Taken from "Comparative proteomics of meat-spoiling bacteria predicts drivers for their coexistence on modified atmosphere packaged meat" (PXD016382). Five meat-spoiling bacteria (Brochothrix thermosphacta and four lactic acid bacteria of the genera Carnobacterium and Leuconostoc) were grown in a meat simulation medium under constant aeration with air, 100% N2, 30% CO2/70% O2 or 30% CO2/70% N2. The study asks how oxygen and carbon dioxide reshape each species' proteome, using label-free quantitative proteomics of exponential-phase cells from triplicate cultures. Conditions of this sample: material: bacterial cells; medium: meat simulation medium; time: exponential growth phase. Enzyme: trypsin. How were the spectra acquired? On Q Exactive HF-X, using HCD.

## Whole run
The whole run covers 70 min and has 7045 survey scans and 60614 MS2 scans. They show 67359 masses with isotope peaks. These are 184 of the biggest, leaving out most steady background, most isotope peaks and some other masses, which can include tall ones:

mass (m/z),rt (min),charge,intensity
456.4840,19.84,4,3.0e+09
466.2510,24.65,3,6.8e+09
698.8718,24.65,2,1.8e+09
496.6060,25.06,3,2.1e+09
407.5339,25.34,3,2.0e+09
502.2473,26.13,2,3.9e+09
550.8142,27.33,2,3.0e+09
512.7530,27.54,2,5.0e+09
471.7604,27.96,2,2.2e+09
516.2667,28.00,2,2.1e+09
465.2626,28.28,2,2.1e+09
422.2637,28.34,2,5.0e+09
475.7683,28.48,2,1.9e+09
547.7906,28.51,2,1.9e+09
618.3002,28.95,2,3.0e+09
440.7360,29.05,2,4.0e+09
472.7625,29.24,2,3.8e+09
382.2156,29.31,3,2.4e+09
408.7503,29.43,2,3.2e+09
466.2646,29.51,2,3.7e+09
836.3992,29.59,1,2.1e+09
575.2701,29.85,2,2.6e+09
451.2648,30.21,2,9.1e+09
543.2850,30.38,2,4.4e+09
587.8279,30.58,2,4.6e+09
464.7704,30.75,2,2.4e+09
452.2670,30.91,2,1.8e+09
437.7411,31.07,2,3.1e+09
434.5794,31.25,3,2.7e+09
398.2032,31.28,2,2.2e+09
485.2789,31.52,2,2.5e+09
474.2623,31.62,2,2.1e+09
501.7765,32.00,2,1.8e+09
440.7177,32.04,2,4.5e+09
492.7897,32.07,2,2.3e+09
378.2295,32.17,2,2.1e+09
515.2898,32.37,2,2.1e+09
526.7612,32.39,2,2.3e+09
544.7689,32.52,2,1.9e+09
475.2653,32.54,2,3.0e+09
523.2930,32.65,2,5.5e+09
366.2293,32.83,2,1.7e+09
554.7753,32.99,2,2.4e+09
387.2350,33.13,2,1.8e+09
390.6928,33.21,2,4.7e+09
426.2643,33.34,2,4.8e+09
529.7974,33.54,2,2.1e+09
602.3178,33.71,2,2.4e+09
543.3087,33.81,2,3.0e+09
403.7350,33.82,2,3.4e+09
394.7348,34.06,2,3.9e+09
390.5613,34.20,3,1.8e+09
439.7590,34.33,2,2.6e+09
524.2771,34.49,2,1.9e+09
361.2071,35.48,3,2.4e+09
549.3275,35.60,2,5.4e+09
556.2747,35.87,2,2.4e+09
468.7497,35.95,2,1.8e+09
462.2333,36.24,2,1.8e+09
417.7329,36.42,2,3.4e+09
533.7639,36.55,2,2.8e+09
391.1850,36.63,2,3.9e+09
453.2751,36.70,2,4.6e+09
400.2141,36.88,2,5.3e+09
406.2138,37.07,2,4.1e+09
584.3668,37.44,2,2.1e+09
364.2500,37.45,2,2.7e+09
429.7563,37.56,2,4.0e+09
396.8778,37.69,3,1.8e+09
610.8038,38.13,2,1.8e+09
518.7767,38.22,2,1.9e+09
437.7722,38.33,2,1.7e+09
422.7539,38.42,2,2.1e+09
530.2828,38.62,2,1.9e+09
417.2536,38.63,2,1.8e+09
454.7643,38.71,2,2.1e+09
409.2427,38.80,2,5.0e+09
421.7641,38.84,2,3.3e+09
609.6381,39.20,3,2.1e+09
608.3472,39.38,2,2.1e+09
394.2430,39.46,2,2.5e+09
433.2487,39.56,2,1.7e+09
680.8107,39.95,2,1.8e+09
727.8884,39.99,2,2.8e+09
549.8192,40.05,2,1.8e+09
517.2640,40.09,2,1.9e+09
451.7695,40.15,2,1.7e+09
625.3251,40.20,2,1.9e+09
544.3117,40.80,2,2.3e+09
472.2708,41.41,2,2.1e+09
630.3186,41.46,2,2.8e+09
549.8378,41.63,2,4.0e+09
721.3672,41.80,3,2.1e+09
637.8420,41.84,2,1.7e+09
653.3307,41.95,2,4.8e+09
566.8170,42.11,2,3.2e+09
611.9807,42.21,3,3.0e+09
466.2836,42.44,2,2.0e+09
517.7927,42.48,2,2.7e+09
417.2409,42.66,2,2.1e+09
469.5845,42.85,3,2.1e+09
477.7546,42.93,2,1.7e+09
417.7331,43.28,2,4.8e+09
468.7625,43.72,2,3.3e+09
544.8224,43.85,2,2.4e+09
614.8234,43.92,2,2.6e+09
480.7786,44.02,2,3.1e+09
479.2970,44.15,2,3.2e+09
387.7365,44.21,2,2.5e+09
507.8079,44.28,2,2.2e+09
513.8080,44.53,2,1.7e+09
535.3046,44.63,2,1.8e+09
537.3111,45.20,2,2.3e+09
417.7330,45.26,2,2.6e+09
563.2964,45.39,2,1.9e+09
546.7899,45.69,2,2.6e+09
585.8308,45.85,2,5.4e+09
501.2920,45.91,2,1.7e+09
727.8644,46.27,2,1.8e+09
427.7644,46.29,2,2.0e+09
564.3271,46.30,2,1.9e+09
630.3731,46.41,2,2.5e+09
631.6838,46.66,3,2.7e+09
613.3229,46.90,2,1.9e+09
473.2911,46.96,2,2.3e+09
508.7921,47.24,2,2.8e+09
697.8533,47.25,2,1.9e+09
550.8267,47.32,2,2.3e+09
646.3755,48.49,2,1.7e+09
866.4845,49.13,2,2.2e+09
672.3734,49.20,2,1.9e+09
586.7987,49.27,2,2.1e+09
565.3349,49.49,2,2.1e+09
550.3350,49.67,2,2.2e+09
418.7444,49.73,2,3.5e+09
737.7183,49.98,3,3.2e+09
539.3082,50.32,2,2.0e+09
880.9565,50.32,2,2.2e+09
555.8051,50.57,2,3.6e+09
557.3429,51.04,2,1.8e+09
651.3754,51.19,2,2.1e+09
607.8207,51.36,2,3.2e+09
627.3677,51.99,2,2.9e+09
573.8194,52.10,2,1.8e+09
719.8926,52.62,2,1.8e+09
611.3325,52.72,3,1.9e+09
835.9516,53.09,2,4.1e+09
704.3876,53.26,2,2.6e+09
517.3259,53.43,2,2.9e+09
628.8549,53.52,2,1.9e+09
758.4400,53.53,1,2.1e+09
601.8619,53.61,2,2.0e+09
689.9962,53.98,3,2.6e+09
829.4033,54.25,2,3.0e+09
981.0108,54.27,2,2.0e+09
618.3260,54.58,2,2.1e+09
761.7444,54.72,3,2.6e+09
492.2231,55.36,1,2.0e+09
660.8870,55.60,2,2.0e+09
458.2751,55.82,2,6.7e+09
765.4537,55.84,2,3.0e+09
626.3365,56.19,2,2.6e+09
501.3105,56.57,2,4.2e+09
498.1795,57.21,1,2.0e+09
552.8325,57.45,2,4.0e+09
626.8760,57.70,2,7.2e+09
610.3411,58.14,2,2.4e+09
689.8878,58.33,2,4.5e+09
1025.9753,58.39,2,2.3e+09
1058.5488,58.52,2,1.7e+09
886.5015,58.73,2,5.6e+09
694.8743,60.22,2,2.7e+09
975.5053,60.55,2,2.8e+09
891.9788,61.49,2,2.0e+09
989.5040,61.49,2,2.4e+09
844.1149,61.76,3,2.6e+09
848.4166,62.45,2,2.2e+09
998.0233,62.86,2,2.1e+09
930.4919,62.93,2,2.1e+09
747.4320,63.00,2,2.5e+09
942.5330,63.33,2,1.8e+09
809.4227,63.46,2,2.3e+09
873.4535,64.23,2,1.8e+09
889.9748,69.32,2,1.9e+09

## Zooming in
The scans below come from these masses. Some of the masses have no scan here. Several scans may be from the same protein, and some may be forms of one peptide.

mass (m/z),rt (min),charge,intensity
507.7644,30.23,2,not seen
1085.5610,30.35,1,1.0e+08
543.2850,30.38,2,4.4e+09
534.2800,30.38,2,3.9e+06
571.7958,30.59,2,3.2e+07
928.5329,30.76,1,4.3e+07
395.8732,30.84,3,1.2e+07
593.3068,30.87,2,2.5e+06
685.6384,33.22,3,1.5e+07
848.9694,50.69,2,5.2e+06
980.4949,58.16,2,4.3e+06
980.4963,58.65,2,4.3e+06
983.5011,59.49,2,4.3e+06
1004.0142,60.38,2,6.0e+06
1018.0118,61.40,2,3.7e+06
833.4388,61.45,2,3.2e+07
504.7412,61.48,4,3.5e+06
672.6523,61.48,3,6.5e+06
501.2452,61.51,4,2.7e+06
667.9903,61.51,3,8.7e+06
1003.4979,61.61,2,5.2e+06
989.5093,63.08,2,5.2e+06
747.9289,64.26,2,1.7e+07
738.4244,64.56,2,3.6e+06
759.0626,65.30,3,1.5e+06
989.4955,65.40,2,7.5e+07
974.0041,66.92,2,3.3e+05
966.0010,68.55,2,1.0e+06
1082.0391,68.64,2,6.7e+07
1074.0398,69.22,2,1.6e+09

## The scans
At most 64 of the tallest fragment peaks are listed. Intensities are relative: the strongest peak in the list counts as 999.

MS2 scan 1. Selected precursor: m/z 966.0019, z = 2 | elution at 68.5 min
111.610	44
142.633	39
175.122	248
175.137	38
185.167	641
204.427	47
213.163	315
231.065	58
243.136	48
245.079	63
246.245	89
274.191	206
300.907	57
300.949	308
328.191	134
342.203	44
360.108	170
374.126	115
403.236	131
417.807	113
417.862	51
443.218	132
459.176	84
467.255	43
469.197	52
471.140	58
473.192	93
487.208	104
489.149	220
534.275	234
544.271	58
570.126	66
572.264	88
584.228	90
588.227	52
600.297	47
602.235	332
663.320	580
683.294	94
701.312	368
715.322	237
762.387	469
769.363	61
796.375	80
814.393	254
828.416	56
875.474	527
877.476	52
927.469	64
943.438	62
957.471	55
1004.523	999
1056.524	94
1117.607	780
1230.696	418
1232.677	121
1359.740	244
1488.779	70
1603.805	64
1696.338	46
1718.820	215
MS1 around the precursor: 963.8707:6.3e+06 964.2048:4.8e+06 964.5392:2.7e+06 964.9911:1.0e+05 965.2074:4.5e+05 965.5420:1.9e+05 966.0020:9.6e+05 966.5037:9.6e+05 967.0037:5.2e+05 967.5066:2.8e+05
Fragment ions: 175.122 [y1 +R]; 274.191 [y2 +V]; 403.236 [y3 +E]; 534.275 [y4 +M]; 663.320 [y5 +E]; 762.387 [y6 +V]; 875.474 [y7 +L]; 1004.523 [y8 +E]; 1117.607 [y9 +I]; 1230.696 [y10 +L]; 1359.740 [y11 +E]; 1488.779 [y12 +E]; 1603.805 [y13 +D]; 1718.820 [y14 +D]; 213.163 [b2 +LV]; 328.191 [b3 +D]; 443.218 [b4 +D]; 572.264 [b5 +E]; 701.312 [b6 +E]; 814.393 [b7 +L]; 927.469 [b8 +I]; 1056.524 [b9 +E]; 683.294 [b6-H2O]; 796.375 [b7-H2O]; 185.167 [a2]; 544.271 [a5]; 231.065 [internal-DD]; 243.136 [internal-EL]; 245.079 [internal-DE]; 360.108 [internal-DDE]; 374.126 [internal-DEE]; 459.176 [internal-VDDE]; 487.208 [internal-DEEL]; 489.149 [internal-DDEE]
Top hit: LVDDEELIELVEMEVR
Confidence in the match: 0.99

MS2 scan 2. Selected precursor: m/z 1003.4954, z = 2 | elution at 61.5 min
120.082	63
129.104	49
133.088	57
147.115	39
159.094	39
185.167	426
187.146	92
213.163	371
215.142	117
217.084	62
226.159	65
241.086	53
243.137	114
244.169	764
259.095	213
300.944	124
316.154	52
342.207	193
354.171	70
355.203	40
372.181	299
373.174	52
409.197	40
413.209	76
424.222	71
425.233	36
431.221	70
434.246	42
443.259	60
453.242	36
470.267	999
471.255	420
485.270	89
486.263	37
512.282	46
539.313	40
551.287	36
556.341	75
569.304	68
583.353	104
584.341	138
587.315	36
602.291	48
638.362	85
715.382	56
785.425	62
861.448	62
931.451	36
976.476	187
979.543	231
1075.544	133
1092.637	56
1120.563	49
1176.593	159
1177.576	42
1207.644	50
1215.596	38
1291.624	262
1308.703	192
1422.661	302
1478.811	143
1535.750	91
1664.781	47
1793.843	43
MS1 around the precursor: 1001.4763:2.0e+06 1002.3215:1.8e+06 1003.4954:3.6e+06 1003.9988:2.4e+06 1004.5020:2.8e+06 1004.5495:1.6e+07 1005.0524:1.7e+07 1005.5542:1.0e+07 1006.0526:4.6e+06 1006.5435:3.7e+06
Fragment ions: 147.115 [y1 +K]; 244.169 [y2 +P]; 470.267 [y4 +PE]; 583.353 [y5 +I]; 861.448 [y7 +S[Formyl]Y]; 976.476 [y8 +D]; 1075.544 [y9 +V]; 1176.593 [y10 +T]; 1291.624 [y11 +D]; 1422.661 [y12 +M]; 1535.750 [y13 +L]; 1664.781 [y14 +E]; 1793.843 [y15 +E]; 213.163 [b2 +VI]; 342.207 [b3 +E]; 471.255 [b4 +E]; 584.341 [b5 +L]; 715.382 [b6 +M]; 931.451 [b8 +DT]; 129.104 [y1-H2O]; 226.159 [y2-H2O]; 355.203 [y3-H2O]; 453.242 [b4-H2O]; 185.167 [a2]; 443.259 [a4]; 556.341 [a5]; 215.142 [internal-IE-CO]; 217.084 [internal-DT]; 241.086 [internal-EE-H2O]; 243.137 [internal-IE]; 259.095 [internal-EE]; 316.154 [internal-DTV]; 354.171 [internal-IEE-H2O]; 372.181 [internal-IEE]; 485.270 [internal-IEEL]
Top hit: VIEELMDTVDS[Formyl]YIPEPK
Confidence in the match: 0.90

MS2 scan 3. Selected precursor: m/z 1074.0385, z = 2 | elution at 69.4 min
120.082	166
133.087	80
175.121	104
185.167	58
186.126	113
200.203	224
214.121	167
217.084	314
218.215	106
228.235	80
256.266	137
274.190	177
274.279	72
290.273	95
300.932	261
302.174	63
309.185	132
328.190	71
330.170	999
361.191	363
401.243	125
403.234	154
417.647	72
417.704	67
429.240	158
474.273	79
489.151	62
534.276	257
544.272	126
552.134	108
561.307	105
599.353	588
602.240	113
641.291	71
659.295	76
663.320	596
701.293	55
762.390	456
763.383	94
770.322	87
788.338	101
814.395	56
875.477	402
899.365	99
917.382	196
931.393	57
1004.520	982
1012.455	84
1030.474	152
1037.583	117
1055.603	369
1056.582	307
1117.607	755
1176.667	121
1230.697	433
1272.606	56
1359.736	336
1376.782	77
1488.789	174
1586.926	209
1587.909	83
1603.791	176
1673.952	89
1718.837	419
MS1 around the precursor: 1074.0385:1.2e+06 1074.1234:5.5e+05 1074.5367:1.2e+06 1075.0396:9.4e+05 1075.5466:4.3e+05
Compared with scan 1, this peptide measures about 216.07 Da heavier. Shared peaks include that scan's y6, y7, y8, y9, y10, y11, y12 and y14. Moved by the same mass: that scan's b2 to 429.240 (b4 here), b3 to 544.272 (b5 here), b4 to 659.295 (b6 here), b5 to 788.338 (b7 here), b6 to 917.382 (b8 here).
Fragment ions: 175.121 [y1 +R]; 274.190 [y2 +V]; 403.234 [y3 +E]; 534.276 [y4 +M]; 663.320 [y5 +E]; 762.390 [y6 +V]; 875.477 [y7 +L]; 1004.520 [y8 +E]; 1117.607 [y9 +I]; 1230.697 [y10 +L]; 1359.736 [y11 +E]; 1488.789 [y12 +E]; 1718.837 [y14 +DD]; 217.084 [b2 +TD]; 330.170 [b3 +L]; 429.240 [b4 +V]; 544.272 [b5 +D]; 659.295 [b6 +D]; 788.338 [b7 +E]; 917.382 [b8 +E]; 1030.474 [b9 +L]; 1272.606 [b11 +IE]; 641.291 [b6-H2O]; 770.322 [b7-H2O]; 899.365 [b8-H2O]; 1012.455 [b9-H2O]; 302.174 [a3]; 401.243 [a4]; 328.190 [internal-DLV]; 489.151 [internal-DDEE]
Top hit: TDLVDDEELIELVEMEVR
Confidence in the match: 0.99

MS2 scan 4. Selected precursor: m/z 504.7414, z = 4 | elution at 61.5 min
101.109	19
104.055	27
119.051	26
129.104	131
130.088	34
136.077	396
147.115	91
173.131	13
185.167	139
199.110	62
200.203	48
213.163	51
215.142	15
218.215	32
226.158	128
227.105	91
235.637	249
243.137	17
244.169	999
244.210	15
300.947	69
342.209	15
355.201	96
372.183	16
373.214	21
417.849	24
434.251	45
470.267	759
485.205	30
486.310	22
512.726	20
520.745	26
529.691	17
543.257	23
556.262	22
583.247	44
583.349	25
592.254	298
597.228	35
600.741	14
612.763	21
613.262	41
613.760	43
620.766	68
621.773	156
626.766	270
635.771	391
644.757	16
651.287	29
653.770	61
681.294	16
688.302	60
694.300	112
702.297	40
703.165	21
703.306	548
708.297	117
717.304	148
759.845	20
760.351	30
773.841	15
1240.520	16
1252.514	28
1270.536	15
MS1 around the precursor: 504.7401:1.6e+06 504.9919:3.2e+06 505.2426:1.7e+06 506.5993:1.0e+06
Compared with scan 2, the neutral mass is about 9.96 Da heavier. The peaks in common include that scan's b2, b3, y1, y2, y4 and y5.
Fragment ions: 147.115 [y1 +K]; 244.169 [y2 +P]; 373.214 [y3 +E]; 470.267 [y4 +P]; 235.637 [y4 2+]; 583.349 [y5 +I]; 651.287 [y11 2+]; 213.163 [b2 +VI]; 342.209 [b3 +E]; 1270.536 [b11]; 129.104 [y1-H2O]; 130.088 [y1-NH3]; 226.158 [y2-H2O]; 355.201 [y3-H2O]; 708.297 [y12-NH3 2+]; 1252.514 [b11-H2O]; 185.167 [a2]; 199.110 [internal-PE-CO]; 215.142 [internal-IE-CO]; 227.105 [internal-PE]; 243.137 [internal-IE]; 372.183 [internal-IEE]; 101.109 [immonium K]; 104.055 [immonium M]; 136.077 [immonium Y]
Top hit: VIEELMDTVDSYIPEPK, carrying a calcium ion in place of two protons (+37.947 Da) at an undetermined site
Confidence in the match: 0.90

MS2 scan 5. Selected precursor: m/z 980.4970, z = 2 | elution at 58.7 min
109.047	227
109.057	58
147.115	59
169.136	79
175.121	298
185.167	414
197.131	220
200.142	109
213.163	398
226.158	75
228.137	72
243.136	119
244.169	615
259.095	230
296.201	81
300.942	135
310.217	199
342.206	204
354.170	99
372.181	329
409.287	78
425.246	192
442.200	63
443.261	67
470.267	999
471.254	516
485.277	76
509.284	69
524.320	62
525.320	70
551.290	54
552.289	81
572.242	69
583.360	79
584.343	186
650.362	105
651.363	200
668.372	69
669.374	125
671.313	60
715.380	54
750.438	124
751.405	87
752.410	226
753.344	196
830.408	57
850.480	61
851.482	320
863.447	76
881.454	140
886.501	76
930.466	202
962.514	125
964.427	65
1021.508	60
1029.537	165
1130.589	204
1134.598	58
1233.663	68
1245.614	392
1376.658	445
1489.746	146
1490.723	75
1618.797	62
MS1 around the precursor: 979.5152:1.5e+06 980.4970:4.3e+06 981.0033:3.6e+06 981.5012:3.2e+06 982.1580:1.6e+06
Against scan 2, this peptide measures about 46.00 Da lighter. Shared peaks include that scan's b3, b4, b5, b6, y1, y2, y4 and y5. Shifted by that mass: scan 2's y8 to 930.466, y9 to 1029.537, y10 to 1130.589, y11 to 1245.614, y12 to 1376.658.
Fragment ions: 147.115 [y1 +K]; 244.169 [y2 +P]; 470.267 [y4 +PE]; 583.360 [y5 +I]; 930.466 [y8 +D[Dehydrated]SY]; 1029.537 [y9 +V]; 1130.589 [y10 +T]; 1245.614 [y11 +D]; 1376.658 [y12 +M]; 1489.746 [y13 +L]; 1618.797 [y14 +E]; 213.163 [b2 +VI]; 342.206 [b3 +E]; 471.254 [b4 +E]; 584.343 [b5 +L]; 715.380 [b6 +M]; 830.408 [b7 +D]; 1490.723 [b13]; 226.158 [y2-H2O]; 185.167 [a2]; 243.136 [internal-IE]; 259.095 [internal-EE]; 354.170 [internal-IEE-H2O]; 372.181 [internal-IEE]
Top hit: VIEELMDTVD[Dehydrated]SYIPEPK
Confidence in the match: 0.55
Lower-ranked matches: VIEELMDTVDS[Dehydrated]YIPEPK [0.30]

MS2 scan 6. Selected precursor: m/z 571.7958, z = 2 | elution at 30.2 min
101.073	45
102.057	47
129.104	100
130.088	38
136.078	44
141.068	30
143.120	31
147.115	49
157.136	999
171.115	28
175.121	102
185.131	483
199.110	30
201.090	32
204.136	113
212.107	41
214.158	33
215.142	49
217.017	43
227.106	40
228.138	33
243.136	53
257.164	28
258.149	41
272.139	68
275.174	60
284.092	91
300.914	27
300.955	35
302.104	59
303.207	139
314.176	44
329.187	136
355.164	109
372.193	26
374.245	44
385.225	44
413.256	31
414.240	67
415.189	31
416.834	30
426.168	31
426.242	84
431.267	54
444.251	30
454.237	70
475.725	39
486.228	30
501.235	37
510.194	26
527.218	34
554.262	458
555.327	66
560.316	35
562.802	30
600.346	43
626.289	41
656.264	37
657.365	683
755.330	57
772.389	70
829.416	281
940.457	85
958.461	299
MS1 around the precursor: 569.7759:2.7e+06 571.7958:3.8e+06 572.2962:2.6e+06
Fragment ions: none made
Top hit: unidentified

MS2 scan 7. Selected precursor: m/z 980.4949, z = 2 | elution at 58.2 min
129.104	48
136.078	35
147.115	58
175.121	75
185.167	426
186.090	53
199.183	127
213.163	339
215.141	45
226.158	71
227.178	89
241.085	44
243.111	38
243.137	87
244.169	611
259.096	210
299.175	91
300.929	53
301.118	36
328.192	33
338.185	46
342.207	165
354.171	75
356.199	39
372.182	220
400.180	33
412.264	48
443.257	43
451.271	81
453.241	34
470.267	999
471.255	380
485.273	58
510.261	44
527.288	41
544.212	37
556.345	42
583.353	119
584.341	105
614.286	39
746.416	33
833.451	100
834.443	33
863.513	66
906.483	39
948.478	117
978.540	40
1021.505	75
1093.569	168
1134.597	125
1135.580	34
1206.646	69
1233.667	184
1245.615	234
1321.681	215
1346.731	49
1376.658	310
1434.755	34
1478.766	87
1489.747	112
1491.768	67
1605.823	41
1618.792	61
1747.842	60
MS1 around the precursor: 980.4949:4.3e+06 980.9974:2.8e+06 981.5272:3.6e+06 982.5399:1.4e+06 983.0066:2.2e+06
Fragment ions: 147.115 [y1 +K]; 244.169 [y2 +P]; 470.267 [y4 +PE]; 583.353 [y5 +I]; 746.416 [y6 +Y]; 833.451 [y7 +S]; 948.478 [y8 +D]; 1245.615 [y11 +D[Dehydrated]TV]; 1376.658 [y12 +M]; 1489.747 [y13 +L]; 1618.792 [y14 +E]; 1747.842 [y15 +E]; 213.163 [b2 +VI]; 342.207 [b3 +E]; 471.255 [b4 +E]; 584.341 [b5 +L]; 129.104 [y1-H2O]; 226.158 [y2-H2O]; 453.241 [b4-H2O]; 185.167 [a2]; 443.257 [a4]; 556.345 [a5]; 215.141 [internal-IE-CO]; 241.085 [internal-EE-H2O]; 243.137 [internal-IE]; 259.096 [internal-EE]; 354.171 [internal-IEE-H2O]; 372.182 [internal-IEE]; 136.078 [immonium Y]
Top hit: VIEELMD[Dehydrated]TVDSYIPEPK
Confidence in the match: 0.45
Lower-ranked matches: VIEELMDT[Dehydrated]VDSYIPEPK [0.40]

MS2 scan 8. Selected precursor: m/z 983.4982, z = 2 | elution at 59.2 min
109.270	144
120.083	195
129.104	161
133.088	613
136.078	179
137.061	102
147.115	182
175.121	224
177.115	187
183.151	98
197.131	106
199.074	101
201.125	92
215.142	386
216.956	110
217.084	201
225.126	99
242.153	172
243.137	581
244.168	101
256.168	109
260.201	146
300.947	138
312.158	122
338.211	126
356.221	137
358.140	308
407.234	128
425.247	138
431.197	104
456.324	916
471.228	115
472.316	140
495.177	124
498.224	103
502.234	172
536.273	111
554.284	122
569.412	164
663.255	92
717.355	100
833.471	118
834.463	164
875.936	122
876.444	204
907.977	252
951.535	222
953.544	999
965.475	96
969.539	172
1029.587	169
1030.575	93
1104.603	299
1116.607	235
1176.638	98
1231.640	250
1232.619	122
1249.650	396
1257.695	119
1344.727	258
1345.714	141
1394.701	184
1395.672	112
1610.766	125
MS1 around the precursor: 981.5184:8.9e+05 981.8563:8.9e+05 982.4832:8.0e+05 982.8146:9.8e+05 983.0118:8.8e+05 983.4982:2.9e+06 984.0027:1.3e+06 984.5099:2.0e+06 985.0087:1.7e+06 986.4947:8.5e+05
Fragment ions: 147.115 [y1 +K]; 260.201 [y2 +L]; 456.324 [y4 +PV]; 569.412 [y5 +I]; 969.539 [y9]; 1116.607 [y10 +F]; 1231.640 [y11 +D]; 1394.701 [y12 +Y]; 1610.766 [y14 +SE]; 243.137 [b2 +EL]; 356.221 [b3 +L]; 129.104 [y1-H2O]; 951.535 [y9-H2O]; 225.126 [b2-H2O]; 338.211 [b3-H2O]; 425.247 [b4-H2O]; 554.284 [b5-H2O]; 717.355 [b6-H2O]; 215.142 [a2]; 495.177 [internal-SEYD]; 120.083 [immonium F]; 136.078 [immonium Y]
Top hit: ELLSEYDFP[Oxidation]GDDIPVLK
Confidence in the match: 0.65
Lower-ranked matches: none of these [0.35]

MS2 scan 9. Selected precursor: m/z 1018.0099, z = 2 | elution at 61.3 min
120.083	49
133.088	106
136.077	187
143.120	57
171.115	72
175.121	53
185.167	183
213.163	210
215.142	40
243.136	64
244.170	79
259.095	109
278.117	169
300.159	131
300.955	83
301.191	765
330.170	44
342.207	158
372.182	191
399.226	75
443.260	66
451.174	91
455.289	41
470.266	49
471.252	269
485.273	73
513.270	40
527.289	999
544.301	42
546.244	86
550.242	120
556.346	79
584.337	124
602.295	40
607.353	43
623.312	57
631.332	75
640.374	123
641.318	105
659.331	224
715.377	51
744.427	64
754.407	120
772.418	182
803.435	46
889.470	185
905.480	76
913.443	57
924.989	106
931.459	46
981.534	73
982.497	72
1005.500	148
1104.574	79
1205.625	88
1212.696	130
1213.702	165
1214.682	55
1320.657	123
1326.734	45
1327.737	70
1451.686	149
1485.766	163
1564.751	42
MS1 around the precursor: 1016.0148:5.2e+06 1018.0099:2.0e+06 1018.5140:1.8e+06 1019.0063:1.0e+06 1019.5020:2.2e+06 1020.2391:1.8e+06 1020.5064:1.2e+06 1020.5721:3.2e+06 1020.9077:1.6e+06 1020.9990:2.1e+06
Fragment ions: 244.170 [y2 +PK]; 527.289 [y4 +PE[Carbamidomethyl]]; 640.374 [y5 +I]; 803.435 [y6 +Y]; 1005.500 [y8 +DS]; 1104.574 [y9 +V]; 1205.625 [y10 +T]; 1320.657 [y11 +D]; 1451.686 [y12 +M]; 213.163 [b2 +VI]; 342.207 [b3 +E]; 471.252 [b4 +E]; 584.337 [b5 +L]; 715.377 [b6 +M]; 931.459 [b8 +DT]; 913.443 [b8-H2O]; 185.167 [a2]; 556.346 [a5]; 372.182 [internal-IEE]; 136.077 [immonium Y]
Top hit: VIEELMDTVDSYIPE[Carbamidomethyl]PK
Confidence in the match: 0.45
Lower-ranked matches: VIEELMDTVDSYIPEPK[Carbamidomethyl] [0.20]; none of these [0.35]

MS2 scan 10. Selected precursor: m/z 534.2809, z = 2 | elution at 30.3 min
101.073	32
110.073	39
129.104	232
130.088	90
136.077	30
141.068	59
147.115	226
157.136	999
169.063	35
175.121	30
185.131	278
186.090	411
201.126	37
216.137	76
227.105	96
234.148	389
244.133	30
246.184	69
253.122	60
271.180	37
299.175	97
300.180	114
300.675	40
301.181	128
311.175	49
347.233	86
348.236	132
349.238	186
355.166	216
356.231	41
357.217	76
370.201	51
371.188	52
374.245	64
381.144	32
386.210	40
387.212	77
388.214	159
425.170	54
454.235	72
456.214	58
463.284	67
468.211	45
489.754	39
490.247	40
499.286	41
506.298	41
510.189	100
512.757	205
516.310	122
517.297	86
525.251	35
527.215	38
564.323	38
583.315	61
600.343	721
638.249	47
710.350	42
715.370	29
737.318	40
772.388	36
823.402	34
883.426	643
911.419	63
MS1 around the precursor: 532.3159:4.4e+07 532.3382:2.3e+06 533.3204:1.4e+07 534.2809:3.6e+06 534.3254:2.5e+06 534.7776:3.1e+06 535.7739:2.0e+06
Fragment ions: 147.115 [y1 +K]; 246.184 [y2 +V]; 374.245 [y3 +Q]; 600.343 [y5 +PE]; 300.675 [y5 2+]; 715.370 [y6 +D]; 772.388 [y7 +G]; 883.426 [y8 +E[Dehydrated]]; 185.131 [b2 +AL]; 468.211 [b5 +E[Dehydrated]GD]; 129.104 [y1-H2O]; 130.088 [y1-NH3]; 356.231 [y3-H2O]; 357.217 [y3-NH3]; 583.315 [y5-NH3]; 489.754 [y9-H2O 2+]; 490.247 [y9-NH3 2+]; 157.136 [a2]; 141.068 [internal-E[Dehydrated]G-CO]; 169.063 [internal-E[Dehydrated]G]; 227.105 [internal-PE]; 355.166 [internal-PEQ]; 381.144 [internal-E[Dehydrated]GDP]; 454.235 [internal-PEQV]; 101.073 [immonium Q]
Top hit: ALE[Dehydrated]GDPEQVK
Confidence in the match: 0.90

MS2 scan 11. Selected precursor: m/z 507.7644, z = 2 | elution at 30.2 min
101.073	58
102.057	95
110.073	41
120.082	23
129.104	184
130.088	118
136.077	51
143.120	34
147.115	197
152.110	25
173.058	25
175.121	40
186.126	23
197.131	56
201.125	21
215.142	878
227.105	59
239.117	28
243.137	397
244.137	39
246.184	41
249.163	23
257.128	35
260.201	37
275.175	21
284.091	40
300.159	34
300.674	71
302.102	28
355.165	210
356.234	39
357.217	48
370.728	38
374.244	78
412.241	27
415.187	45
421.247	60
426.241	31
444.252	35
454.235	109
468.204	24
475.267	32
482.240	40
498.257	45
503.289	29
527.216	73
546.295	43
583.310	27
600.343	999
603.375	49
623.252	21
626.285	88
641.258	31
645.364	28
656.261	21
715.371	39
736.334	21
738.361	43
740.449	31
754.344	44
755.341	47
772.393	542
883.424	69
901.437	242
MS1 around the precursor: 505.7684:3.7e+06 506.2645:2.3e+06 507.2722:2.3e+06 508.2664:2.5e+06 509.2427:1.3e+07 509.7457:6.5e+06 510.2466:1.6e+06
Compared with scan 10, the neutral mass is about 53.03 Da lighter. Recurring here: that scan's y1, y2, y3, y5, y5 2+, y6 and y7. Shifted by that mass: scan 10's b5 to 415.187 (b4 here).
Fragment ions: 147.115 [y1 +K]; 246.184 [y2 +V]; 374.244 [y3 +Q]; 503.289 [y4 +E]; 600.343 [y5 +P]; 300.674 [y5 2+]; 715.371 [y6 +D]; 772.393 [y7 +G]; 901.437 [y8 +E]; 243.137 [b2 +LE]; 300.159 [b3 +G]; 415.187 [b4 +D]; 129.104 [y1-H2O]; 130.088 [y1-NH3]; 356.234 [y3-H2O]; 357.217 [y3-NH3]; 583.310 [y5-NH3]; 883.424 [y8-H2O]; 215.142 [a2]; 173.058 [internal-GD]; 227.105 [internal-PE]; 284.091 [internal-EGD-H2O]; 302.102 [internal-EGD]; 355.165 [internal-PEQ]; 454.235 [internal-PEQV]; 101.073 [immonium Q]; 102.057 [immonium E]
Top hit: LEGDPEQVK
Confidence in the match: 0.99

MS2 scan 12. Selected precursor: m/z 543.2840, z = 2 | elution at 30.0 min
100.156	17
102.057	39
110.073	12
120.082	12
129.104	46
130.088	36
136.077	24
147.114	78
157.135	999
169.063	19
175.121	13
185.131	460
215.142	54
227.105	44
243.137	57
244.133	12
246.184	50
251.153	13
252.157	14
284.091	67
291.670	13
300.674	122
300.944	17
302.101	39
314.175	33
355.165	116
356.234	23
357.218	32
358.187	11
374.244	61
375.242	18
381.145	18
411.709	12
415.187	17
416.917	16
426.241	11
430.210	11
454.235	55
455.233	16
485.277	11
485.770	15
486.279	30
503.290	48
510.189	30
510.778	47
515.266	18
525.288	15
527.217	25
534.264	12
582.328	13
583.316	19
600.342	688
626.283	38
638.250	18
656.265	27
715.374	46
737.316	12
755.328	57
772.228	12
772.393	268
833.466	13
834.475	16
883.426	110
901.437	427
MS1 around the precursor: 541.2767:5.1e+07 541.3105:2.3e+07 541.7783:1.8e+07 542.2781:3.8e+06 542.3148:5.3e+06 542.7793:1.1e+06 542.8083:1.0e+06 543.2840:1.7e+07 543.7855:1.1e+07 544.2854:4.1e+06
Relative to scan 10, this peptide measures about 18.01 Da heavier. Recurring here: that scan's b2, y1, y2, y3, y5, y5 2+, y6 and y7. Shifted by that mass: scan 10's y8 to 901.437.
Fragment ions: 147.114 [y1 +K]; 246.184 [y2 +V]; 374.244 [y3 +Q]; 503.290 [y4 +E]; 600.342 [y5 +P]; 300.674 [y5 2+]; 715.374 [y6 +D]; 358.187 [y6 2+]; 772.393 [y7 +G]; 901.437 [y8 +E]; 185.131 [b2 +AL]; 314.175 [b3 +E]; 129.104 [y1-H2O]; 130.088 [y1-NH3]; 356.234 [y3-H2O]; 357.218 [y3-NH3]; 485.277 [y4-H2O]; 582.328 [y5-H2O]; 583.316 [y5-NH3]; 291.670 [y5-H2O 2+]; 883.426 [y8-H2O]; 157.135 [a2]; 215.142 [internal-LE-CO]; 227.105 [internal-PE]; 243.137 [internal-LE]; 284.091 [internal-EGD-H2O]; 302.101 [internal-EGD]; 355.165 [internal-PEQ]; 415.187 [internal-LEGD]; 454.235 [internal-PEQV]; 102.057 [immonium E]
Top hit: ALEGDPEQVK
Confidence in the match: 0.99

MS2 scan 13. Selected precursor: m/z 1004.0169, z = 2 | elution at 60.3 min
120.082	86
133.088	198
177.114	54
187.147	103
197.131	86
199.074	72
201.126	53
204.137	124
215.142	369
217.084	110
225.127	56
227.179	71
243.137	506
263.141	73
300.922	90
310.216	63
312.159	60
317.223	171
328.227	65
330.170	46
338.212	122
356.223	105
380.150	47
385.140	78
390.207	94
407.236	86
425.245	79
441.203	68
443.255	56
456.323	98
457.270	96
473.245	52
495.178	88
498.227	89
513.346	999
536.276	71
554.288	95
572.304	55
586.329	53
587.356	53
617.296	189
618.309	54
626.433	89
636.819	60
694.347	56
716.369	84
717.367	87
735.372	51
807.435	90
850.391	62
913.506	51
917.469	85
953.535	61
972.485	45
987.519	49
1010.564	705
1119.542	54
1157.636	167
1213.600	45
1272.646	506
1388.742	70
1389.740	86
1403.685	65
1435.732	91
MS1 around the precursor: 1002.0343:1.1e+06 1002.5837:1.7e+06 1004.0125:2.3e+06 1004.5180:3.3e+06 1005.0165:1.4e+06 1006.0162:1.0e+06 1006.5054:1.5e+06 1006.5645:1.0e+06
Fragment ions: none made
Top hit: no peptide assigned

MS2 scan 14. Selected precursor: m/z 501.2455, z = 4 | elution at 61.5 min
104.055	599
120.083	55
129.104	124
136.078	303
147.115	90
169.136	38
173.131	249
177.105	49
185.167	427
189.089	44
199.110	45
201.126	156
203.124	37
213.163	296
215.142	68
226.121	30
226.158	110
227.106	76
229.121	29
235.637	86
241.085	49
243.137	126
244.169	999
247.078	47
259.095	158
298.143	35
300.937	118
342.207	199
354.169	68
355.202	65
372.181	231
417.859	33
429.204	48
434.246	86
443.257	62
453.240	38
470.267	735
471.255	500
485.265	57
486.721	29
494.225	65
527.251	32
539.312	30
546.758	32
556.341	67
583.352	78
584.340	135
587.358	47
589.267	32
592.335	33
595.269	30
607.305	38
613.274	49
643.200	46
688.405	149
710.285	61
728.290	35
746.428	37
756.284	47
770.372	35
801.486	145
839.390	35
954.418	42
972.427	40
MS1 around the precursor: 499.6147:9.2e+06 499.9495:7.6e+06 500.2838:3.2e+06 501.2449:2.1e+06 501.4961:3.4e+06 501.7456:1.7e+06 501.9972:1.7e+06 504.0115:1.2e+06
Compared with scan 2, this peptide measures about 4.02 Da lighter. The peaks in common include scan 2's b2, b3, b4, b5, y1 and y2.
Fragment ions: 147.115 [y1 +K]; 244.169 [y2 +P]; 494.225 [y4 +PE[Cation:Al]]; 607.305 [y5 +I]; 770.372 [y6 +Y]; 429.204 [y7 2+ +S]; 972.427 [y8 +D]; 486.721 [y8 2+]; 213.163 [b2 +VI]; 342.207 [b3 +E]; 471.255 [b4 +E]; 584.340 [b5 +L]; 129.104 [y1-H2O]; 226.158 [y2-H2O]; 839.390 [y7-H2O]; 954.418 [y8-H2O]; 527.251 [y9-H2O 2+]; 453.240 [b4-H2O]; 185.167 [a2]; 443.257 [a4]; 556.341 [a5]; 173.131 [internal-TV-CO]; 201.126 [internal-TV]; 215.142 [internal-IE-CO]; 241.085 [internal-EE-H2O]; 243.137 [internal-IE]; 247.078 [internal-MD]; 259.095 [internal-EE]; 354.169 [internal-IEE-H2O]; 372.181 [internal-IEE]; 485.265 [internal-IEEL]; 104.055 [immonium M]; 136.078 [immonium Y]
Top hit: VIEELMDTVDSYIPEPK, carrying an aluminium ion in place of three protons (+23.958 Da) at an undetermined site
Confidence in the match: 0.90

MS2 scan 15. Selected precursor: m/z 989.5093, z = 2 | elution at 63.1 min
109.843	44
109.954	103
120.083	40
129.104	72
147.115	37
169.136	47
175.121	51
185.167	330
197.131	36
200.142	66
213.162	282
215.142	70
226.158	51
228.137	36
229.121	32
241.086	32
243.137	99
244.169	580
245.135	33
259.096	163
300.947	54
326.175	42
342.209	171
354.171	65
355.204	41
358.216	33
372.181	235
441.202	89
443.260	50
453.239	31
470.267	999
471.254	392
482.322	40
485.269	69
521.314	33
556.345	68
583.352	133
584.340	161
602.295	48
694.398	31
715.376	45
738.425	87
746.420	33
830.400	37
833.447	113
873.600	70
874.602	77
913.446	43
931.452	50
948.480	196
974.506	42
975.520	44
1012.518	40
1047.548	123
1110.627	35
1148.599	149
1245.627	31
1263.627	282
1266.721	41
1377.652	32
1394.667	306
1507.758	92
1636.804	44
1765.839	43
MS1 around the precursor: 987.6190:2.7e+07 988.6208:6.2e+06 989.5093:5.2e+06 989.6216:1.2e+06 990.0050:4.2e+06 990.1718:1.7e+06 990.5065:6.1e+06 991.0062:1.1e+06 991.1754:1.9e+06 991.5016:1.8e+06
Against scan 14, this peptide measures about 23.95 Da lighter. Shared peaks include scan 14's b2, b3, b4, b5, y1 and y2. Shifted by that mass: scan 14's y4 to 470.267, y5 to 583.352, y6 to 746.420, y8 to 948.480.
Fragment ions: 147.115 [y1 +K]; 244.169 [y2 +P]; 470.267 [y4 +PE]; 583.352 [y5 +I]; 746.420 [y6 +Y]; 833.447 [y7 +S]; 948.480 [y8 +D]; 1047.548 [y9 +V]; 1148.599 [y10 +T]; 1263.627 [y11 +D]; 1394.667 [y12 +M]; 1507.758 [y13 +L]; 1636.804 [y14 +E]; 1765.839 [y15 +E]; 213.162 [b2 +VI]; 342.209 [b3 +E]; 471.254 [b4 +E]; 584.340 [b5 +L]; 715.376 [b6 +M]; 830.400 [b7 +D]; 931.452 [b8 +T]; 129.104 [y1-H2O]; 226.158 [y2-H2O]; 355.204 [y3-H2O]; 1245.627 [y11-H2O]; 453.239 [b4-H2O]; 913.446 [b8-H2O]; 1012.518 [b9-H2O]; 1377.652 [b12-H2O]; 185.167 [a2]; 556.345 [a5]; 215.142 [internal-IE-CO]; 241.086 [internal-EE-H2O]; 243.137 [internal-IE]; 245.135 [internal-LM]; 259.096 [internal-EE]; 354.171 [internal-IEE-H2O]; 372.181 [internal-IEE]; 485.269 [internal-IEEL]
Top hit: VIEELMDTVDSYIPEPK
Confidence in the match: 0.90

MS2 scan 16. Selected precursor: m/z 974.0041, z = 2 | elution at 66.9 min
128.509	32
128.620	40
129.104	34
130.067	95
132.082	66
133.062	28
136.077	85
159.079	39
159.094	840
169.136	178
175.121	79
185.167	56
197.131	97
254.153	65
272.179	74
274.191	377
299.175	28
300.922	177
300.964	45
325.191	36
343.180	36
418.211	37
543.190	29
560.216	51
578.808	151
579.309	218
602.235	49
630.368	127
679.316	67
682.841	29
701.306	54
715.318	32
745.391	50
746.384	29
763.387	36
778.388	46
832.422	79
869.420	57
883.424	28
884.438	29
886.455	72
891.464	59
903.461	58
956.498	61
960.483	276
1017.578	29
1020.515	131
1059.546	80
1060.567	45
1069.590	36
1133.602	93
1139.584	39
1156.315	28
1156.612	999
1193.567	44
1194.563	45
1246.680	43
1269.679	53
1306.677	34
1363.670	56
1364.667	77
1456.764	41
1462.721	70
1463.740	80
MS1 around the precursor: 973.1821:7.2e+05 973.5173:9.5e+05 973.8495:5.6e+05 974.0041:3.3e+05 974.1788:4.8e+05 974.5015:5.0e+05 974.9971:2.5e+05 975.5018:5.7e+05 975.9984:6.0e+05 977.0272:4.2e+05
Compared with scan 1, this peptide measures about 16.00 Da heavier. Recurring here: that scan's b6, y1 and y2. Shifted by that mass: scan 1's y5 to 679.316, y6 to 778.388, y7 to 891.464, y8 to 1020.515, y9 to 1133.602.
Fragment ions: 175.121 [y1 +R]; 274.191 [y2 +V]; 679.316 [y5 +EM[Oxidation]E]; 778.388 [y6 +V]; 891.464 [y7 +L]; 1020.515 [y8 +E]; 1133.602 [y9 +I]; 1246.680 [y10 +L]; 701.306 [b6]; 185.167 [a2]
Top hit: LVDDEELIELVEM[Oxidation]EVR
Confidence in the match: 0.99

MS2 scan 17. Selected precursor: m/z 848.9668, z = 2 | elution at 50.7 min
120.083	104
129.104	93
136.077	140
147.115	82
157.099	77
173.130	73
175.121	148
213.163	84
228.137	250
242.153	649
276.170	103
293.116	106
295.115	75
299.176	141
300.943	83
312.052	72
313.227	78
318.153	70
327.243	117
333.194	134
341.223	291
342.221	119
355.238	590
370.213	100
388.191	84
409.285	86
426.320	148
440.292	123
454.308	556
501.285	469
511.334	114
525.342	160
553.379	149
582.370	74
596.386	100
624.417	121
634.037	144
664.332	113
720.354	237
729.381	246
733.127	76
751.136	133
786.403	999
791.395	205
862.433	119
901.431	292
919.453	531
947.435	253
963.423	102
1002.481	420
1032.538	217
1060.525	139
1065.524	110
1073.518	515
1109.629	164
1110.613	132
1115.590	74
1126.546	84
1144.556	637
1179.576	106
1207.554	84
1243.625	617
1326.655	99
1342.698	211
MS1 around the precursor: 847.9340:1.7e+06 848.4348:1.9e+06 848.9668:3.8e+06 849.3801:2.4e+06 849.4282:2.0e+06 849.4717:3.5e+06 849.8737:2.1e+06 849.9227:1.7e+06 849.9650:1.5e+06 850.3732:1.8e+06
Fragment ions: 175.121 [y1 +R]; 276.170 [y2 +T]; 501.285 [y4 +PQ]; 729.381 [y6 +PM]; 786.403 [y7 +G]; 901.431 [y8 +D]; 1002.481 [y9 +T]; 1073.518 [y10 +A]; 1144.556 [y11 +A]; 1243.625 [y12 +V]; 1342.698 [y13 +V]; 242.153 [b3 +GAI]; 355.238 [b4 +L]; 454.308 [b5 +V]; 553.379 [b6 +V]; 624.417 [b7 +A]; 1126.546 [y11-H2O]; 327.243 [a4]; 213.163 [internal-LV]; 341.223 [internal-VVAA]
Top hit: GAILVVAATDGPMPQTR
Confidence in the match: 0.99

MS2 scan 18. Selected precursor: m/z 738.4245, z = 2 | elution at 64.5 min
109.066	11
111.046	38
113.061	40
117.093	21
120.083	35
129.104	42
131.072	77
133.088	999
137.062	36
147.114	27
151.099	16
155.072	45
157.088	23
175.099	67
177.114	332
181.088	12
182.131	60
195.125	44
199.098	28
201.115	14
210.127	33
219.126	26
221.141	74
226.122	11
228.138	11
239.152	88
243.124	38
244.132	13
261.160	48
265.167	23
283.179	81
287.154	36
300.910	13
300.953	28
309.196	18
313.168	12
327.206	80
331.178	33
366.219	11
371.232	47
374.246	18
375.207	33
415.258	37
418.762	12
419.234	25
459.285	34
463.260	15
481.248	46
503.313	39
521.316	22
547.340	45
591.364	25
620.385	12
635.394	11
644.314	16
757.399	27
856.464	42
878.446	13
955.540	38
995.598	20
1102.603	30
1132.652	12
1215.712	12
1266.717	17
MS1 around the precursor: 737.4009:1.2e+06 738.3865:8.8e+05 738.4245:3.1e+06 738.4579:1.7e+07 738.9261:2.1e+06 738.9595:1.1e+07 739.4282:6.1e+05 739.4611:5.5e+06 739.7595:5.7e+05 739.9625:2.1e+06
Fragment ions: 147.114 [y1 +K]; 261.160 [y2 +N]; 374.246 [y3 +L]; 521.316 [y4 +F]; 620.385 [y5 +V]; 995.598 [y8 +YLV]; 228.138 [b2 +QV]; 481.248 [b5 +GVD[Dehydrated]]; 644.314 [b6 +Y]; 757.399 [b7 +L]; 856.464 [b8 +V]; 955.540 [b9 +V]; 1102.603 [b10 +F]; 129.104 [y1-H2O]; 244.132 [y2-NH3]; 210.127 [b2-H2O]; 366.219 [b4-H2O]; 120.083 [immonium F]
Top hit: QVGVD[Dehydrated]YLVVFLNK
Confidence in the match: 0.35
Lower-ranked matches: none of these [0.65]

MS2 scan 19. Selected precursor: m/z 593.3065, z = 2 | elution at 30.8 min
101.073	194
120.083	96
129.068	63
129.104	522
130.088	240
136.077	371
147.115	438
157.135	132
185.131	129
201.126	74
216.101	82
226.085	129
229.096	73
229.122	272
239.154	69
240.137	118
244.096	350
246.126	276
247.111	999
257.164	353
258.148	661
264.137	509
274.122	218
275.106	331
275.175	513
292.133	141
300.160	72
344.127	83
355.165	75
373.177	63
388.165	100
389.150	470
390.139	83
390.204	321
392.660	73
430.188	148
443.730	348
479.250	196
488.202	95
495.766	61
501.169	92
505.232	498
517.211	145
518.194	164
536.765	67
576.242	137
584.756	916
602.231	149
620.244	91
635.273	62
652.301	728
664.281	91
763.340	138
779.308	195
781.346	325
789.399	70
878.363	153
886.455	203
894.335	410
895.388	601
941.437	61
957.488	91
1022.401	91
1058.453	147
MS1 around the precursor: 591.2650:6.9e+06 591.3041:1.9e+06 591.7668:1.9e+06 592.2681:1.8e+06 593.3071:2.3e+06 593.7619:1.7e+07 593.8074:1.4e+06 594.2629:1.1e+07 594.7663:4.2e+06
Fragment ions: 147.115 [y1 +K]; 789.399 [y7]; 886.455 [y8 +P]; 443.730 [y8 2+]; 957.488 [y9 +A]; 479.250 [y9 2+]; 536.765 [y10 2+ +D]; 229.122 [b2 +ID]; 300.160 [b3 +A]; 129.104 [y1-H2O]; 130.088 [y1-NH3]; 201.126 [a2]; 136.077 [immonium Y]
Top hit: IDAPGHADYVK
Confidence in the match: 0.99

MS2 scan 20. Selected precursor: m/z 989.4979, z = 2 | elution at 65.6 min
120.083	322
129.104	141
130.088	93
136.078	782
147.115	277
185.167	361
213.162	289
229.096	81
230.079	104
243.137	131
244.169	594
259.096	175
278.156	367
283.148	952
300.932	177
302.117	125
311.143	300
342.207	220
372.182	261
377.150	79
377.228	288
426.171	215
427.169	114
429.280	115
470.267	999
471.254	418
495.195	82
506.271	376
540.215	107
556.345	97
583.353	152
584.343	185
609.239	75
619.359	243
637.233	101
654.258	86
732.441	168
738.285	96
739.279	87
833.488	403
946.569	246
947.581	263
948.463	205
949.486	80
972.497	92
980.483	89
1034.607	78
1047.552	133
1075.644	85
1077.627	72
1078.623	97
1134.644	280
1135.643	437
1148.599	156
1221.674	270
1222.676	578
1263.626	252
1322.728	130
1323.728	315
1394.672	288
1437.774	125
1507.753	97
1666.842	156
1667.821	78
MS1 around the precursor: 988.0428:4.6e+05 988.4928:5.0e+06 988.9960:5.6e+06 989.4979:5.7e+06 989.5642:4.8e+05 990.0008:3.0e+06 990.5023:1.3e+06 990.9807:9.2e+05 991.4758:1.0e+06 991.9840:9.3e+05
The same precursor as scan 15, but 2 min later. Shared peaks include that scan's y2, y4, y5, y9, y10, y11, y12 and y13.
Fragment ions: 147.115 [y1 +K]; 244.169 [y2 +P]; 470.267 [y4 +PE]; 583.353 [y5 +I]; 1047.552 [y9]; 1148.599 [y10 +T]; 1263.626 [y11 +D]; 1394.672 [y12 +M]; 1507.753 [y13 +L]; 213.162 [b2 +VI]; 342.207 [b3 +E]; 471.254 [b4 +E]; 129.104 [y1-H2O]; 130.088 [y1-NH3]; 185.167 [a2]; 372.182 [internal-IEE]; 136.078 [immonium Y]
Top hit: VIEELMDTVDSYIPEPK
Confidence in the match: 0.90
Probable second peptide in the scan: YFDNNTSGMITLLEVMK [z=2] - 278.156 [y2]; 311.143 [b2]; 377.228 [y3]; 426.171 [b3]; 506.271 [y4]; 540.215 [b4]; 619.359 [y5]; 654.258 [b5]; 732.441 [y6]; 833.488 [y7]; 1134.644 [y10]; 1221.674 [y11]; 1322.728 [y12]

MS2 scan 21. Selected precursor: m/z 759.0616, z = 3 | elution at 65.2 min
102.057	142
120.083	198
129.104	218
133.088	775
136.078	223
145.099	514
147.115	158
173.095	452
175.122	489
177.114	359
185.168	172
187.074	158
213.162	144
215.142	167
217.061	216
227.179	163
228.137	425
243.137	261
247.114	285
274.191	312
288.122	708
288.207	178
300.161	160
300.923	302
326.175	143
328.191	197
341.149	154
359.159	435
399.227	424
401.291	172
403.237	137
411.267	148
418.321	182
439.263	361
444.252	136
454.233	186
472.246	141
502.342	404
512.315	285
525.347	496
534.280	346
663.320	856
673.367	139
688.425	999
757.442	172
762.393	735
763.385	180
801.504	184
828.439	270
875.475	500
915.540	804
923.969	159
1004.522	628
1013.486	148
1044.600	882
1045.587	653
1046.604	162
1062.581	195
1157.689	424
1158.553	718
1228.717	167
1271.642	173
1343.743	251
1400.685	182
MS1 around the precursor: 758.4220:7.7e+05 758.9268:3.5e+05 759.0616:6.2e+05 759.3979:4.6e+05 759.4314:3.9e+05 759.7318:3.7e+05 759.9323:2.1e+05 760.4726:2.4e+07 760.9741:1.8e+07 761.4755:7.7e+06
Relative to scan 3, the neutral mass is about 128.10 Da heavier. The peaks in common include scan 3's y1, y2, y3, y4, y5, y6, y7 and y8. Shifted by that mass: scan 3's b9 to 1158.553 (b10 here), b11 to 1400.685 (b12 here).
Fragment ions: 175.122 [y1 +R]; 274.191 [y2 +V]; 403.237 [y3 +E]; 534.280 [y4 +M]; 663.320 [y5 +E]; 762.393 [y6 +V]; 875.475 [y7 +L]; 1004.522 [y8 +E]; 173.095 [b3 2+ +KTD]; 1158.553 [b10]; 1271.642 [b11 +I]; 1400.685 [b12 +E]; 328.191 [internal-DLV]; 102.057 [immonium E]
Top hit: KTDLVDDEELIELVEMEVR
Confidence in the match: 0.99

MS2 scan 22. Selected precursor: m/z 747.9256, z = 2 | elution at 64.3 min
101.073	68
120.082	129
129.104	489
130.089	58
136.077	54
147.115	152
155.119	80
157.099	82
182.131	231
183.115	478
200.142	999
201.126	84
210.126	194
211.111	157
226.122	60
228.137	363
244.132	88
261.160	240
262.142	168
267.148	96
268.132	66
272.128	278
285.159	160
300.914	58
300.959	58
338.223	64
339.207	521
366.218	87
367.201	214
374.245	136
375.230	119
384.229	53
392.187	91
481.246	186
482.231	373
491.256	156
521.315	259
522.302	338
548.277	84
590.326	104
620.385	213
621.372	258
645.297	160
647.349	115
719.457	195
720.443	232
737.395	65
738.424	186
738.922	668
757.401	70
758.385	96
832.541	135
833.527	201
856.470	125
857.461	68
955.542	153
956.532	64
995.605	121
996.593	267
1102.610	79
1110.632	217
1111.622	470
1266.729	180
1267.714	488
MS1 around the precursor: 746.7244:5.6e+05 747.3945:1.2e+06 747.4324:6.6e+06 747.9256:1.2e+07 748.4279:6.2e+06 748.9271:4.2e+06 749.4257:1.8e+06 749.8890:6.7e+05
Fragment ions: 147.115 [y1 +K]; 262.142 [y2 +N[Deamidated]]; 375.230 [y3 +L]; 522.302 [y4 +F]; 621.372 [y5 +V]; 720.443 [y6 +V]; 833.527 [y7 +L]; 996.593 [y8 +Y]; 1111.622 [y9 +D]; 1267.714 [y11 +GV]; 228.137 [b2 +QV]; 285.159 [b3 +G]; 384.229 [b4 +V]; 129.104 [y1-H2O]; 130.089 [y1-NH3]; 244.132 [y2-H2O]; 210.126 [b2-H2O]; 211.111 [b2-NH3]; 267.148 [b3-H2O]; 268.132 [b3-NH3]; 366.218 [b4-H2O]; 367.201 [b4-NH3]; 481.246 [b5-H2O]; 482.231 [b5-NH3]; 645.297 [b6-NH3]; 757.401 [b7-H2O]; 758.385 [b7-NH3]; 856.470 [b8-H2O]; 857.461 [b8-NH3]; 955.542 [b9-H2O]; 956.532 [b9-NH3]; 1102.610 [b10-H2O]; 101.073 [a1]; 200.142 [a2]; 738.922 [parent-H2O 2+]; 157.099 [internal-VG]; 272.128 [internal-GVD]; 392.187 [internal-DYL]; 491.256 [internal-VDYL]; 120.082 [immonium F]; 136.077 [immonium Y]
Top hit: QVGVDYLVVFLN[Deamidated]K
Confidence in the match: 0.90

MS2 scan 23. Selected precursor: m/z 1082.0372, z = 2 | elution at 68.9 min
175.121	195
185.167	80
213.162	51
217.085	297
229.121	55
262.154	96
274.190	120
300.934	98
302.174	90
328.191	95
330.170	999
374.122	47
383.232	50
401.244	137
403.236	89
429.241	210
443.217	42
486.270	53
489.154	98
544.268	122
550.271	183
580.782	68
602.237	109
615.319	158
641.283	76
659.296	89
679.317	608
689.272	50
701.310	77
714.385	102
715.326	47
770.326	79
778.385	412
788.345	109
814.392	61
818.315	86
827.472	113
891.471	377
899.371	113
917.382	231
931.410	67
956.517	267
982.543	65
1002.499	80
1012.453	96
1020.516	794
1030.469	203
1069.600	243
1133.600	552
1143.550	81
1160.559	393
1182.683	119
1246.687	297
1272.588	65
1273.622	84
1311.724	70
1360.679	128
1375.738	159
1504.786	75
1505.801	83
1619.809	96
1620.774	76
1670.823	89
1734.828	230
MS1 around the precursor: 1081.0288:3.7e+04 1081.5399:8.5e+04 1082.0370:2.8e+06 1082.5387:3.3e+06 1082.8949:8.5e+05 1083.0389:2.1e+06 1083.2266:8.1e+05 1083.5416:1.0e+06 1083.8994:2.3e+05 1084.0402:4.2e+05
Relative to scan 3, this peptide measures about 16.00 Da heavier. Recurring here: that scan's b6, b7, b8, b9, b11, y1, y2 and y3. Moved by the same mass: scan 3's y4 to 550.271, y5 to 679.317, y6 to 778.385, y7 to 891.471, y8 to 1020.516.
Fragment ions: 175.121 [y1 +R]; 274.190 [y2 +V]; 403.236 [y3 +E]; 550.271 [y4 +M[Oxidation]]; 679.317 [y5 +E]; 778.385 [y6 +V]; 891.471 [y7 +L]; 1020.516 [y8 +E]; 1133.600 [y9 +I]; 1246.687 [y10 +L]; 1375.738 [y11 +E]; 1504.786 [y12 +E]; 1619.809 [y13 +D]; 1734.828 [y14 +D]; 217.085 [b2 +TD]; 330.170 [b3 +L]; 429.241 [b4 +V]; 544.268 [b5 +D]; 659.296 [b6 +D]; 788.345 [b7 +E]; 917.382 [b8 +E]; 1030.469 [b9 +L]; 1143.550 [b10 +I]; 1272.588 [b11 +E]; 486.270 [y4-CH4SO]; 615.319 [y5-CH4SO]; 714.385 [y6-CH4SO]; 827.472 [y7-CH4SO]; 956.517 [y8-CH4SO]; 1002.499 [y8-H2O]; 1069.600 [y9-CH4SO]; 1182.683 [y10-CH4SO]; 1311.724 [y11-CH4SO]; 1670.823 [y14-CH4SO]; 641.283 [b6-H2O]; 770.326 [b7-H2O]; 899.371 [b8-H2O]; 1012.453 [b9-H2O]; 302.174 [a3]; 401.244 [a4]; 185.167 [internal-LV-CO]; 213.162 [internal-LV]; 229.121 [internal-DL]; 328.191 [internal-DLV]; 374.122 [internal-DEE]; 443.217 [internal-DLVD]; 489.154 [internal-DDEE]; 1505.801 [y12 isotope]
Top hit: TDLVDDEELIELVEM[Oxidation]EVR
Confidence in the match: 0.99

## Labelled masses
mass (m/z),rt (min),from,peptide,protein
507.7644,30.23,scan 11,LEGDPEQVK,tuf
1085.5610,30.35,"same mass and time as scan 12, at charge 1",ALEGDPEQVK,tuf
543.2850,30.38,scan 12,ALEGDPEQVK,tuf
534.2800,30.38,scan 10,ALE[Dehydrated]GDPEQVK,tuf
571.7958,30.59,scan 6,no label,-
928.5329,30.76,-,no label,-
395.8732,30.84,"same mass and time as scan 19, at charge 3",IDAPGHADYVK,tuf
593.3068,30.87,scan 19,IDAPGHADYVK,tuf
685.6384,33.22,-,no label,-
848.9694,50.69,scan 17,GAILVVAATDGPMPQTR,tuf
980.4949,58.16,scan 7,VIEELMD[Dehydrated]TVDSYIPEPK (site uncertain),tuf
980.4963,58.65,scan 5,VIEELMDTVD[Dehydrated]SYIPEPK (site uncertain),tuf
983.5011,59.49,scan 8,ELLSEYDFP[Oxidation]GDDIPVLK (uncertain),"tuf, if the peptide is right"
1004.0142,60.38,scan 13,no label,-
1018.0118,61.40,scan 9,VIEELMDTVDSYIPE[Carbamidomethyl]PK (only a guess),"tuf, if the peptide is right"
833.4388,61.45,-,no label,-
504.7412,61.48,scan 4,"VIEELMDTVDSYIPEPK, carrying a calcium ion in place of two protons (+37.947 Da) at an undetermined site",tuf
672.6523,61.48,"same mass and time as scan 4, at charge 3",VIEELMDTVDSYIPEPK + a calcium ion in place of two protons (+37.947 Da) (site open),tuf
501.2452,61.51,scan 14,VIEELMDTVDSYIPEPK with an aluminium ion in place of three protons (+23.958 Da) (unlocalised),tuf
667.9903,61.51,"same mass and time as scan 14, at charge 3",VIEELMDTVDSYIPEPK + an aluminium ion in place of three protons (+23.958 Da) (site open),tuf
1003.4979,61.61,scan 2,VIEELMDTVDS[Formyl]YIPEPK,tuf
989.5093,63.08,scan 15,VIEELMDTVDSYIPEPK,tuf
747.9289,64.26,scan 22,QVGVDYLVVFLN[Deamidated]K,tuf
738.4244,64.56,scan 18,QVGVD[Dehydrated]YLVVFLNK (only a guess),"tuf, if the peptide is right"
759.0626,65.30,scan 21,KTDLVDDEELIELVEMEVR,tuf
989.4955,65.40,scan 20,VIEELMDTVDSYIPEPK,tuf
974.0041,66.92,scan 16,LVDDEELIELVEM[Oxidation]EVR,tuf
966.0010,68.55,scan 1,LVDDEELIELVEMEVR,tuf
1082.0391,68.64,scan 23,TDLVDDEELIELVEM[Oxidation]EVR,tuf
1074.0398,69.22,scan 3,TDLVDDEELIELVEMEVR,tuf

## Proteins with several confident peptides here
- Scans 1, 2, 3, 4, 5, 7, 10, 11, 12, 14, 15, 16, 17, 19, 20, 21, 22 and 23: 9 peptides of Elongation factor Tu (tuf, A0A9Q3XTX4). These scans cover residues 80-90, 101-117, 125-155 and 178-204 of its 395 residues. Scans 8, 9 and 18 may belong here too.